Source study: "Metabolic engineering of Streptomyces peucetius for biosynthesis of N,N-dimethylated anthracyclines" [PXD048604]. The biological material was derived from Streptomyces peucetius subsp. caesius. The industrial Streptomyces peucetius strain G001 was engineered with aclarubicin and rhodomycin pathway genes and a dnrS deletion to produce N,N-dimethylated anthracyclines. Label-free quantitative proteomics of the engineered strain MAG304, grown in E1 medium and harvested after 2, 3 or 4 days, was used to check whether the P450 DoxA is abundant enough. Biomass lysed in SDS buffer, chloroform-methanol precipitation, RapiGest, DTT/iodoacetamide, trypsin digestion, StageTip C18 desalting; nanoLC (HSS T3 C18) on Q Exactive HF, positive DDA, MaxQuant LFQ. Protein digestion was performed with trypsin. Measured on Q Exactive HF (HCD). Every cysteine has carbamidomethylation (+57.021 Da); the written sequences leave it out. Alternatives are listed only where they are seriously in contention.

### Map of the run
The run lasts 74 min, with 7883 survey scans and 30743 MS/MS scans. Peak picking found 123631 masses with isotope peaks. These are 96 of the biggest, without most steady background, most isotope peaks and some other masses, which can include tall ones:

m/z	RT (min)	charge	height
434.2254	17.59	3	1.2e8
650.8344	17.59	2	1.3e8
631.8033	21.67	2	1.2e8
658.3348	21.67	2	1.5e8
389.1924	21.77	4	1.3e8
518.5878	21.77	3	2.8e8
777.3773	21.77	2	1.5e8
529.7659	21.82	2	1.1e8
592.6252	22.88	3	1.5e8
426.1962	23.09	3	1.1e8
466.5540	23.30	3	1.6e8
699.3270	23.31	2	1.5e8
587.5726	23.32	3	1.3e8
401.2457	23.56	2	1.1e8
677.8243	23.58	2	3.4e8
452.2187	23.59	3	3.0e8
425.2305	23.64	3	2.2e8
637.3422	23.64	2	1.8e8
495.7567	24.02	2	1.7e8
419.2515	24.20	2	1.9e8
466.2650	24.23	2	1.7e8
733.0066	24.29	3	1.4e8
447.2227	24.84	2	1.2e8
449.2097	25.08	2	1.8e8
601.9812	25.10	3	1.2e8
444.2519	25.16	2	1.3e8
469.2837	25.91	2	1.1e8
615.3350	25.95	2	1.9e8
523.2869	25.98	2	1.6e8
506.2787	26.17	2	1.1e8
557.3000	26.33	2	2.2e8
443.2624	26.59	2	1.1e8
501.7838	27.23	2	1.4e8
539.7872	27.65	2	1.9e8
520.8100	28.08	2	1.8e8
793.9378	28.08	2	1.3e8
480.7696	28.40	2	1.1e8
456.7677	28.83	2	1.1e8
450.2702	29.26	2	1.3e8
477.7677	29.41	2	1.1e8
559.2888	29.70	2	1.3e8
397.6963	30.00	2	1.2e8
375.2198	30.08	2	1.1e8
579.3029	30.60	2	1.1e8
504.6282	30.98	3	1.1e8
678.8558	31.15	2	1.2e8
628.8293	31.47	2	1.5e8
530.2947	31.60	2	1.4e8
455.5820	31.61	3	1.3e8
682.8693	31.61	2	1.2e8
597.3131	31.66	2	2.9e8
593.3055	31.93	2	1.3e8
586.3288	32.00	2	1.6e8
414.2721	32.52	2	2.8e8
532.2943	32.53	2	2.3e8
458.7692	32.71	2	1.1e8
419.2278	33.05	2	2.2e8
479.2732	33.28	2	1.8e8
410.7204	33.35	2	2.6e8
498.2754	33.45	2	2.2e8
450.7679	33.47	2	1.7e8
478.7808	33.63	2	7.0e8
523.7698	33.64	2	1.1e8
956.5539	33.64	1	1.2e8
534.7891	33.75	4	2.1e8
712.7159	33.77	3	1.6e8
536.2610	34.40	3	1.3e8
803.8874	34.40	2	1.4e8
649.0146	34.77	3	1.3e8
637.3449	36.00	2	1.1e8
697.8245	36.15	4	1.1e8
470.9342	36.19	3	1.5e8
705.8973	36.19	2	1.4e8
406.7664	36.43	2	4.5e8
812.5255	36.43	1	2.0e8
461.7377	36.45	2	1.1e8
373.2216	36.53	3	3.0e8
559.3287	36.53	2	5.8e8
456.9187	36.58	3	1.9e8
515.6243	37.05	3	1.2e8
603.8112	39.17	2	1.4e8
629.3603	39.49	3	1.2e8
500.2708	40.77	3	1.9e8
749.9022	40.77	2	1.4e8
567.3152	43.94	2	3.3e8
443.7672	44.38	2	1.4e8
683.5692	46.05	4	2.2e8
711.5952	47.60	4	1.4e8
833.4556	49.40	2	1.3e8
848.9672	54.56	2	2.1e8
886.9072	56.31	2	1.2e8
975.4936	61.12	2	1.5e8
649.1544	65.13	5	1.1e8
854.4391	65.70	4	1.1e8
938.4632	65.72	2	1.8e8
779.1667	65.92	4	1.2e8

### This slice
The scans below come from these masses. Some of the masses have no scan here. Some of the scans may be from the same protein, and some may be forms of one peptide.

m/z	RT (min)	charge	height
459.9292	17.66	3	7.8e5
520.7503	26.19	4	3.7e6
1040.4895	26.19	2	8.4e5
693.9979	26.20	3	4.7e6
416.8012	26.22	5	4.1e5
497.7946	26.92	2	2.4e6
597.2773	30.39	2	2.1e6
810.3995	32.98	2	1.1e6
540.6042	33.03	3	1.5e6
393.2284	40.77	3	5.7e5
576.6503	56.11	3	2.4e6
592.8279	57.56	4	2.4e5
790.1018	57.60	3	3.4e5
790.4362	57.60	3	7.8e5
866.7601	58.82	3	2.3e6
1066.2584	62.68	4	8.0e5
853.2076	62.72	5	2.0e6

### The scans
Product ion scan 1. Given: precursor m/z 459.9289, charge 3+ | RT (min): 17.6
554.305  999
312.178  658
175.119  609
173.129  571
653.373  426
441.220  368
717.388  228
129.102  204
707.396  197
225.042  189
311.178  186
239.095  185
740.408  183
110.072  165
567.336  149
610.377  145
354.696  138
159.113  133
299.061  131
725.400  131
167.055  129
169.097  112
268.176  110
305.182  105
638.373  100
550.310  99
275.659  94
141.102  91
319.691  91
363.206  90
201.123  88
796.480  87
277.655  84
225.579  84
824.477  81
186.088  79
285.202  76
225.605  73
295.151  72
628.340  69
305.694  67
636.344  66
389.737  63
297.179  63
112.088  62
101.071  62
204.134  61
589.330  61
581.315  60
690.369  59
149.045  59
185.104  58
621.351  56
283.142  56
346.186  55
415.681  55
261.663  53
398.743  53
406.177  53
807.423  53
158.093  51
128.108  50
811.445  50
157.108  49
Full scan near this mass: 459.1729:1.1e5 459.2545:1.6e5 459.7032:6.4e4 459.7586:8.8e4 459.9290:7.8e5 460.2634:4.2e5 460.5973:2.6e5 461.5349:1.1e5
First choice: unassigned

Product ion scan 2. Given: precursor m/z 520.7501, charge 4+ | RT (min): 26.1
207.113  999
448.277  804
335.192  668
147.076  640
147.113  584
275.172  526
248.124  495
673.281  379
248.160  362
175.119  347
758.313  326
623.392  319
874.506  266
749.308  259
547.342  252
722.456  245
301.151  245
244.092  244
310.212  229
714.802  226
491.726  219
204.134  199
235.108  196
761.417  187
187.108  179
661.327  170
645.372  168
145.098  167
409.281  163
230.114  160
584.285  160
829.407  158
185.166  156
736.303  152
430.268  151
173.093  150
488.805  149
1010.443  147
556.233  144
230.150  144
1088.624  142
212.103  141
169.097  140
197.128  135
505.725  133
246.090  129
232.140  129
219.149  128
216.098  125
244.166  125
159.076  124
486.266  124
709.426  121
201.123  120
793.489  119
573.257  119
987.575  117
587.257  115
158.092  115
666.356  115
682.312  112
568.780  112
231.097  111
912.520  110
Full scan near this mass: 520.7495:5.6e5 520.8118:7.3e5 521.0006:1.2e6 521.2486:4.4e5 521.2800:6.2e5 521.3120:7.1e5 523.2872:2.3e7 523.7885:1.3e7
First choice: SFESHREHYGDTSVLSTK
How sure: firm
Annotation: 147.113 y1 | 207.113 a2 | 230.150 y2-H2O | 235.108 b2 | 248.160 y2 | 335.192 y3 | 430.268 y4-H2O | 448.277 y4 | 505.725 b8++ | 547.342 y5 | 587.257 b9++ | 673.281 b11++ | 714.802 b12-H2O++ | 758.313 b13-H2O++ | 1010.443 b8

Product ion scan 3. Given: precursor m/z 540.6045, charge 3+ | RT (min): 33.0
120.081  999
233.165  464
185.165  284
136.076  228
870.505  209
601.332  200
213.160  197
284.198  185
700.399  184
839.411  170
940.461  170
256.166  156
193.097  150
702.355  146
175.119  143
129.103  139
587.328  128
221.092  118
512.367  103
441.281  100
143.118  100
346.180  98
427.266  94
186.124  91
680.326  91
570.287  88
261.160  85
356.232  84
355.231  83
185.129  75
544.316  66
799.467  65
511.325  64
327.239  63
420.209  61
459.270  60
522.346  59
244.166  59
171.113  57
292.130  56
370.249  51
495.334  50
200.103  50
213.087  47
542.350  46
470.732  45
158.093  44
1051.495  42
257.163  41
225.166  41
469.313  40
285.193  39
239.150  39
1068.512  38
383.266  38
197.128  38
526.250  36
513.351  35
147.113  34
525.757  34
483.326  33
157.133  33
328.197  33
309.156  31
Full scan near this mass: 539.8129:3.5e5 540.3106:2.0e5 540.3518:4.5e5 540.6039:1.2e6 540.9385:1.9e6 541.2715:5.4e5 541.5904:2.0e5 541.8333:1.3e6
First choice: FLGYAQTHDQIGNR
How sure: firm
Source protein: Malto-oligosyltrehalose trehalohydrolase (treZ, A0ABY6ILD1)
Annotation: 120.081 F immonium | 136.076 Y immonium | 143.118 internal LG-CO | 158.093 y1-NH3 | 171.113 internal LG | 175.119 y1 | 193.097 internal GY-CO | 200.103 internal AQ | 221.092 internal GY | 233.165 a2 | 261.160 b2 | 292.130 internal GYA | 346.180 y3 | 420.209 y7++ | 459.270 y4 | 470.732 y8++ | 525.757 y9-H2O++ | 526.250 y9-NH3++ | 570.287 y10++ | 587.328 y5 | 680.326 y12++ | 702.355 y6 | 839.411 y7 | 940.461 y8 | 1051.495 y9-NH3 | 1068.512 y9

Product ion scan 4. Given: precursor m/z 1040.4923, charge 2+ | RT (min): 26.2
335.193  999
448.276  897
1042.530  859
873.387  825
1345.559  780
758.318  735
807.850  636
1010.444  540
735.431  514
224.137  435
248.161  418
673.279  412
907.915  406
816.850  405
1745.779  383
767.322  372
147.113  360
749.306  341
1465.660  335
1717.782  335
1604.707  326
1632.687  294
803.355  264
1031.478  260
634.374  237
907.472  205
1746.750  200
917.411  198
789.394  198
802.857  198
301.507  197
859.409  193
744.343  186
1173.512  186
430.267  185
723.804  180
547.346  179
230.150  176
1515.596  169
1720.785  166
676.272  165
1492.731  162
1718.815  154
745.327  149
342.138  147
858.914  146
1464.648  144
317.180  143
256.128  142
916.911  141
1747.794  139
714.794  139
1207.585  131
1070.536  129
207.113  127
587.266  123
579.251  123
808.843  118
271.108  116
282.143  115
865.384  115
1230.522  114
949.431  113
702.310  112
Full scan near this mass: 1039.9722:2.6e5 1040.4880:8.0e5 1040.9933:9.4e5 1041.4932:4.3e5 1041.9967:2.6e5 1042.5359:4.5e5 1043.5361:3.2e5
Same neutral mass as scan 2, at another charge and at about the same time. Shared peaks include that scan's b8, b9++, b11++, y1, y2, y3, y4 and y5.
First choice: SFESHREHYGDTSVLSTK
How sure: firm
Annotation: 147.113 y1 | 207.113 a2 | 230.150 y2-H2O | 248.161 y2 | 317.180 y3-H2O | 335.193 y3 | 430.267 y4-H2O | 448.276 y4 | 547.346 y5 | 587.266 b9++ | 634.374 y6 | 673.279 b11++ | 714.794 b12-H2O++ | 723.804 b12++ | 735.431 y7 | 744.343 b6 | 758.318 b13-H2O++ | 767.322 b13++ | 807.850 b14-H2O++ | 816.850 b14++ | 858.914 y15++ | 859.409 y15++ iso1 | 873.387 b7 | 907.472 y9 | 907.915 b16-H2O++ | 916.911 b16++ | 917.411 b16++ iso1 | 1010.444 b8 | 1031.478 p-H2O++ | 1070.536 y10 | 1173.512 b9 | 1207.585 y11 | 1230.522 b10 | 1345.559 b11 | 1492.731 y13 | 1515.596 b13-H2O | 1604.707 a14 | 1632.687 b14 | 1717.782 a15 | 1745.779 b15

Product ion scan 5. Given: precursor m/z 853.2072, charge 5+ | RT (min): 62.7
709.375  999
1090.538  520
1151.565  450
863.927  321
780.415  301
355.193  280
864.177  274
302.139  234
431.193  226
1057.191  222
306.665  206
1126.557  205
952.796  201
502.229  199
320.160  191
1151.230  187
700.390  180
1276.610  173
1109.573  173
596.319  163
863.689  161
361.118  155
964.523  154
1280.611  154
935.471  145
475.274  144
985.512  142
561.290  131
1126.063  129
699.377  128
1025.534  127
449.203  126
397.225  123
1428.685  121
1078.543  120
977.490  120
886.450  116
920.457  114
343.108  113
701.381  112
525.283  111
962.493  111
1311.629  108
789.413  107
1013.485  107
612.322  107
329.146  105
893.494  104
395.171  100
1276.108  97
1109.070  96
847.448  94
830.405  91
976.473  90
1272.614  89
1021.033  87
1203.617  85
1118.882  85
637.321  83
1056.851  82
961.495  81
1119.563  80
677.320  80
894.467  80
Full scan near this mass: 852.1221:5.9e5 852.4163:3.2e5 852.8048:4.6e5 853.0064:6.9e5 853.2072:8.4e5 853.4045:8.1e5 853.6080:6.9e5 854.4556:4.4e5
First choice: AFTEACEPWLQAPHANWAPENFDRAAWEAIAPHAQTR as its M+2 isotope
How sure: firm
Annotation: 306.665 y5++ | 320.160 b3 | 343.108 internal EAC-H2O | 355.193 y6++ | 361.118 internal EAC | 397.225 internal PWL | 431.193 b4-H2O | 449.203 b4 | 502.229 b5-H2O | 525.283 internal PWLQ | 596.319 internal PWLQA | 612.322 y5 | 677.320 internal PHANWA | 709.375 y6 | 780.415 y7 | 789.413 y14++ | 893.494 y8 | 920.457 y16++ | 952.796 y25+++ | 964.523 y9 | 976.473 y26+++ | 977.490 y17++ | 1056.851 y28+++ | 1057.191 y28+++ iso1 | 1090.538 y19++ | 1118.882 y29+++ | 1126.063 y20++ | 1126.557 y20++ iso1 | 1151.230 y30+++ | 1151.565 y30+++ iso1 | 1276.108 y22++ | 1276.610 y22++ iso1 | 1311.629 y23++ | 1428.685 y25++

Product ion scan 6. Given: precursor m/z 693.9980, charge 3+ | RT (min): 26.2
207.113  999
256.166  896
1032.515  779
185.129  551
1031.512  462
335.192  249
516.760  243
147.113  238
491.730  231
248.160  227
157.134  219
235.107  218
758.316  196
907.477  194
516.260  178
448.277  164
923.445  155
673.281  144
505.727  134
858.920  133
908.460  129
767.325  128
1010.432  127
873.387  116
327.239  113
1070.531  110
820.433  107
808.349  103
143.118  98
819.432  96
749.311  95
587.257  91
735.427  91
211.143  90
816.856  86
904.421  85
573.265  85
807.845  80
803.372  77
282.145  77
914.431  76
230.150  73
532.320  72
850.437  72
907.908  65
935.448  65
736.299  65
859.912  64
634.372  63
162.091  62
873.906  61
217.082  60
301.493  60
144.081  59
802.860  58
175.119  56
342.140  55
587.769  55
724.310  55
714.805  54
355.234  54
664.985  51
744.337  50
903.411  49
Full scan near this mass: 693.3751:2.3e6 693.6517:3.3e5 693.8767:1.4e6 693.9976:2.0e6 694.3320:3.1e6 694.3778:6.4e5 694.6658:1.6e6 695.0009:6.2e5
Same neutral mass as scan 2, at another charge and at about the same time. Recurring here: scan 2's b8, b8++, b9++, b11++, y1, y2, y3 and y4.
First choice: SFESHREHYGDTSVLSTK
How sure: firm
Annotation: 147.113 y1 | 207.113 a2 | 217.082 internal ES | 230.150 y2-H2O | 235.107 b2 | 248.160 y2 | 335.192 y3 | 448.277 y4 | 505.727 b8++ | 587.257 b9++ | 634.372 y6 | 664.985 y17+++ | 673.281 b11++ | 714.805 b12-H2O++ | 735.427 y7 | 744.337 b6 | 758.316 b13-H2O++ | 767.325 b13++ | 807.845 b14-H2O++ | 808.349 b14-NH3++ | 816.856 b14++ | 850.437 y8 | 858.920 y15++ | 873.387 b7 | 907.477 y9 | 907.908 b16-H2O++ | 914.431 y16-H2O++ | 923.445 y16++ | 1010.432 b8 | 1070.531 y10
Probably co-isolated: ALAVPDTADQTRK (2+, m/z 693.37): 185.129 b2 | 256.166 b3 | 355.234 b4 | 532.320 y4 | 819.432 y7 | 1031.512 y9

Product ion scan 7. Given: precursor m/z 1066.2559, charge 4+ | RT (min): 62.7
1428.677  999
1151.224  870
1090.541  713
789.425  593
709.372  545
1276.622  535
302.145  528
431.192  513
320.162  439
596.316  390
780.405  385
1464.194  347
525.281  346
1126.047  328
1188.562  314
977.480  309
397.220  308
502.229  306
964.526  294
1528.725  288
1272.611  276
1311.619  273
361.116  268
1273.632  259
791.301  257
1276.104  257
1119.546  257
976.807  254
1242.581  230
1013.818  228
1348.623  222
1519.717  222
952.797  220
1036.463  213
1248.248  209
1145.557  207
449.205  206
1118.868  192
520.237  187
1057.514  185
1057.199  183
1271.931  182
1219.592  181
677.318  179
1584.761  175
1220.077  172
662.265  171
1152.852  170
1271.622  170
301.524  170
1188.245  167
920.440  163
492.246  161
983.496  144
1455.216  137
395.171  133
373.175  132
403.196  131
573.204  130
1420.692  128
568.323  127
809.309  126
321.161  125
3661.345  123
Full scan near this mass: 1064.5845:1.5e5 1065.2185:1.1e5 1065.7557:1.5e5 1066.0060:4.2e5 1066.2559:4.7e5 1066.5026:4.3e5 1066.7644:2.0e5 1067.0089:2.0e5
First choice: AFTEACEPWLQAPHANWAPENFDRAAWEAIAPHAQTR as its M+2 isotope
How sure: good
Other possibilities: AFTEACEPWLQ(deam)APHANWAPENFDRAAWEAIAPHAQTR as its M+1 isotope (speculative)
Either deamidation, or the instrument picked a heavier isotope.
Annotation, assuming the first: 302.145 b3-H2O | 320.162 b3 | 361.116 internal EAC | 397.220 internal PWL | 431.192 b4-H2O | 449.205 b4 | 492.246 a5 | 502.229 b5-H2O | 520.237 b5 | 525.281 internal PWLQ | 596.316 internal PWLQA | 662.265 b6-H2O | 709.372 y6 | 780.405 y7 | 789.425 y14++ | 791.301 b7-H2O | 809.309 b7 | 920.440 y24+++ | 952.797 y25+++ | 964.526 y9 | 977.480 y17++ | 1090.541 y19++ | 1118.868 y29+++ | 1126.047 y20++ | 1151.224 y30+++ | 1276.104 y22++ | 1311.619 y23++ | 1428.677 y25++ | 1455.216 y26-H2O++ | 1464.194 y26++ | 1519.717 y27-NH3++ | 1584.761 y28++

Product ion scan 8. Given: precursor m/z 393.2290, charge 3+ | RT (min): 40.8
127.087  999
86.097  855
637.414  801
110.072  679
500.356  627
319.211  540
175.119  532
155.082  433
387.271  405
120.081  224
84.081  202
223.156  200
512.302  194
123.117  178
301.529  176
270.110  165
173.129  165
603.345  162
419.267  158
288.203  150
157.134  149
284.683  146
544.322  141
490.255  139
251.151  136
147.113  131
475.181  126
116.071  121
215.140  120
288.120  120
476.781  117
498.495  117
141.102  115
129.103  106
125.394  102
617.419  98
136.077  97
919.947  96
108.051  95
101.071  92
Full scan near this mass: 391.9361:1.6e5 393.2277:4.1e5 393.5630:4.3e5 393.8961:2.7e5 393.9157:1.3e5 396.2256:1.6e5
First choice: GPADTVHLVLR
How sure: firm
Source protein: Gfo/Idh/MocA family oxidoreductase (OGH68_09725, A0ABY6I429)
Annotation: 86.097 L/I immonium | 110.072 H immonium | 127.087 a2 | 155.082 b2 | 175.119 y1 | 223.156 internal HL-CO | 251.151 internal HL | 270.110 internal ADT-H2O | 288.120 internal ADT | 288.203 y2 | 319.211 y5++ | 387.271 y3 | 419.267 y7++ | 476.781 y8++ | 500.356 y4 | 512.302 y9++ | 637.414 y5

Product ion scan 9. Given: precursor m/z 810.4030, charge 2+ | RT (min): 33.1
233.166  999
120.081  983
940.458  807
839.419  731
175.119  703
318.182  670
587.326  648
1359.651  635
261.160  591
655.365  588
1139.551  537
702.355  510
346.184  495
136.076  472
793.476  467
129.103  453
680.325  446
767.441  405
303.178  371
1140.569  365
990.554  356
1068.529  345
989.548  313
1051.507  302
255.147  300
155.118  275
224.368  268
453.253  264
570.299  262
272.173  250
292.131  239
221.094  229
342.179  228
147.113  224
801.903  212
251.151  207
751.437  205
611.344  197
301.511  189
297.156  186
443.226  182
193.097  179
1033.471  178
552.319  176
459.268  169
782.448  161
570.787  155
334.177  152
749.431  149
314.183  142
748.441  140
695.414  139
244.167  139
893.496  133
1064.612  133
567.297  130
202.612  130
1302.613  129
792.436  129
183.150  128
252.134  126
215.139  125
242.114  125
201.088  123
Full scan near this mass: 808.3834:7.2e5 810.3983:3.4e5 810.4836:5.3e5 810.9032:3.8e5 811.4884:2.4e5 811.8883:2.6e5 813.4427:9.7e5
The same neutral mass as scan 3, at another charge and at about the same time. The peaks in common include scan 3's y3, y4, y5, y6, y7, y8, y9 and y12++.
First choice: FLGYAQTHDQIGNR
How sure: firm
Source protein: Malto-oligosyltrehalose trehalohydrolase (treZ, A0ABY6ILD1)
Annotation: 120.081 F immonium | 136.076 Y immonium | 175.119 y1 | 193.097 internal GY-CO | 221.094 internal GY | 233.166 a2 | 261.160 b2 | 292.131 internal GYA | 318.182 b3 | 334.177 internal LGY | 346.184 y3 | 459.268 y4 | 570.299 y5-NH3 | 587.326 y5 | 680.325 y12++ | 702.355 y6 | 839.419 y7 | 940.458 y8 | 1033.471 b9 | 1068.529 y9 | 1139.551 y10 | 1302.613 y11 | 1359.651 y12

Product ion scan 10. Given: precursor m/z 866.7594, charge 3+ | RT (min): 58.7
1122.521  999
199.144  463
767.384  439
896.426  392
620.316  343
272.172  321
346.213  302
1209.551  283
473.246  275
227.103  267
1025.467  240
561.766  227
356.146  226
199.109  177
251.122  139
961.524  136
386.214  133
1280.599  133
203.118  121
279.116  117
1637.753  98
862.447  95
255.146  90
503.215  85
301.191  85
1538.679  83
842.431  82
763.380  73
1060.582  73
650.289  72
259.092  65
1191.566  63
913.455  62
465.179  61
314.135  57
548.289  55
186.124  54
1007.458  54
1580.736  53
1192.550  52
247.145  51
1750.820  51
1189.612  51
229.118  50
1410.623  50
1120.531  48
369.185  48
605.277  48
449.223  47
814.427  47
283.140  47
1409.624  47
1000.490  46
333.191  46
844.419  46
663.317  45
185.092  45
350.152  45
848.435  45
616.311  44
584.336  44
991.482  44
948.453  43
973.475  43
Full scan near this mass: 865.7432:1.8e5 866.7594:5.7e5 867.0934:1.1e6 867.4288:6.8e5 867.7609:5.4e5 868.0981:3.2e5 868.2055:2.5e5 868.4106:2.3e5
First choice: VVFMADGKIVEEASPEEFFSNPR
How sure: firm
Annotation: 185.092 internal SP | 186.124 internal GK | 199.109 internal PE-CO | 199.144 b2 | 227.103 internal PE | 229.118 internal VE | 247.145 internal VF | 251.122 internal FM-CO | 255.146 y2-NH3 | 259.092 internal EE | 272.172 y2 | 279.116 internal FM | 314.135 internal SPE | 346.213 b3 | 350.152 internal FMA | 356.146 internal PEE | 369.185 y3-NH3 | 386.214 y3 | 449.223 internal VFMA | 465.179 internal FMAD | 473.246 y4 | 503.215 internal PEEF | 548.289 b5 | 561.766 y9++ | 605.277 y10++ | 620.316 y5 | 663.317 b6 | 767.384 y6 | 848.435 b8 | 896.426 y7 | 961.524 b9 | 1007.458 y8-H2O | 1025.467 y8 | 1060.582 b10 | 1122.521 y9 | 1209.551 y10 | 1280.599 y11 | 1409.624 y12 | 1410.623 y12 iso1 | 1538.679 y13 | 1637.753 y14 | 1750.820 y15

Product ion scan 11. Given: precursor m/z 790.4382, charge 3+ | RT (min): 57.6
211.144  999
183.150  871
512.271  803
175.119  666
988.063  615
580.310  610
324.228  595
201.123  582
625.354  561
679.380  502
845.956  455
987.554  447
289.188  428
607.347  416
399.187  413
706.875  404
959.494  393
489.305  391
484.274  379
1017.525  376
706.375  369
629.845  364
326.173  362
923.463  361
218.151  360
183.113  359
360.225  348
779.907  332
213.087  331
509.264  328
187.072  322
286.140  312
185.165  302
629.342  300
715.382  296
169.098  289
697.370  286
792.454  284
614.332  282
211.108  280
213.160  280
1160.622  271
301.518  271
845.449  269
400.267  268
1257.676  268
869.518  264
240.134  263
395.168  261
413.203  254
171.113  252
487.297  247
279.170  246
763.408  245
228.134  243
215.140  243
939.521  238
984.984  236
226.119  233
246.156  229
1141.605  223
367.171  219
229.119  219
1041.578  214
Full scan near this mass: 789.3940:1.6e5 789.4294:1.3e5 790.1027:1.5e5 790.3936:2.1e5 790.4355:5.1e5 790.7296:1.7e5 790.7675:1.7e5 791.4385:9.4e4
First choice: DAAHGVARPAAPLTTFLVGYAAAK as its M+1 isotope
How sure: good
Annotation: 187.072 b2 | 201.123 y2-NH3 | 218.151 y2 | 228.134 internal GVA | 240.134 internal PAA | 289.188 y3 | 360.225 y4 | 367.171 a4 | 395.168 b4 | 509.264 b11++ | 580.310 y6 | 614.332 b13++ | 679.380 y7 | 706.375 b15-H2O++ | 706.875 b15-NH3++ | 715.382 b15++ | 779.907 b16-H2O++ | 792.454 y8 | 845.449 b17++ | 845.956 b17++ iso1 | 939.521 y9 | 987.554 y20++ | 988.063 y20++ iso1 | 1017.525 b11

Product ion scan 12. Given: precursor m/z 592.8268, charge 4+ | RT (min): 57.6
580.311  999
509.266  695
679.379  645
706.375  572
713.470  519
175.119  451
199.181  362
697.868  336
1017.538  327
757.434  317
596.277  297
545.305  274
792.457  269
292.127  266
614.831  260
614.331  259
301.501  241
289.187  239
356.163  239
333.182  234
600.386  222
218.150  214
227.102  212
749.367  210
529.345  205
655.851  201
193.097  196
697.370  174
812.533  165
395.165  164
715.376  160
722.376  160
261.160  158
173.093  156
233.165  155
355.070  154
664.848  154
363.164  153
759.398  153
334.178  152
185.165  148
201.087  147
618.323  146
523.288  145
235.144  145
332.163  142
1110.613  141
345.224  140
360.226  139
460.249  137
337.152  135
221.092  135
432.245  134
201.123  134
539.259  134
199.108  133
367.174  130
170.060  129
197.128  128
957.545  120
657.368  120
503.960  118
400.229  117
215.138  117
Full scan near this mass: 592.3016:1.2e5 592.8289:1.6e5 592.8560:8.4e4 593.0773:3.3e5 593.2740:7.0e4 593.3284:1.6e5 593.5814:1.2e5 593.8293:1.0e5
First choice: DAAHGVARPAAPLTTFLVGYAAAK
How sure: firm
Annotation: 201.123 y2-NH3 | 218.150 y2 | 289.187 y3 | 292.127 internal GYA | 360.226 y4 | 363.164 internal GYAA | 367.174 a4 | 395.165 b4 | 509.266 b11++ | 523.288 y5 | 580.311 y6 | 614.331 b13++ | 614.831 b13++ iso1 | 655.851 b14-H2O++ | 664.848 b14++ | 679.379 y7 | 706.375 b15-H2O++ | 715.376 b15++ | 792.457 y8 | 1017.538 b11
Probably co-isolated: EATAVLAGLLAR (2+, m/z 592.86): 175.119 y1 | 201.087 b2 | 529.345 y5 | 600.386 y6 | 713.470 y7 | 812.533 y8

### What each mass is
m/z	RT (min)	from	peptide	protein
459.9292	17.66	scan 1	unknown	-
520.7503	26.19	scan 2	SFESHREHYGDTSVLSTK	-
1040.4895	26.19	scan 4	SFESHREHYGDTSVLSTK	-
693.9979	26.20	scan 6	SFESHREHYGDTSVLSTK	-
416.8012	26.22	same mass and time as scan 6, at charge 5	SFESHREHYGDTSVLSTK	-
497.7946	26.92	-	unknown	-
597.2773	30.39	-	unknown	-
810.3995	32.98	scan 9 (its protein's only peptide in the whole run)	FLGYAQTHDQIGNR	treZ (rests on one peptide)
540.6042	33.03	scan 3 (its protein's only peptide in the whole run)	FLGYAQTHDQIGNR	treZ (rests on one peptide)
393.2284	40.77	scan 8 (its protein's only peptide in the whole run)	GPADTVHLVLR	Gfo/Idh/MocA family oxidoreductase (A0ABY6I429) (rests on one peptide)
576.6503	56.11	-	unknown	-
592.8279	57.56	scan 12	DAAHGVARPAAPLTTFLVGYAAAK	-
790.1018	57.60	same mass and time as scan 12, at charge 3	DAAHGVARPAAPLTTFLVGYAAAK	-
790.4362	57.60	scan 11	DAAHGVARPAAPLTTFLVGYAAAK as its M+1 isotope	-
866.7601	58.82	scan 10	VVFMADGKIVEEASPEEFFSNPR	-
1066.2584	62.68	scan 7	AFTEACEPWLQAPHANWAPENFDRAAWEAIAPHAQTR as its M+2 isotope	-
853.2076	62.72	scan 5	AFTEACEPWLQAPHANWAPENFDRAAWEAIAPHAQTR as its M+2 isotope	-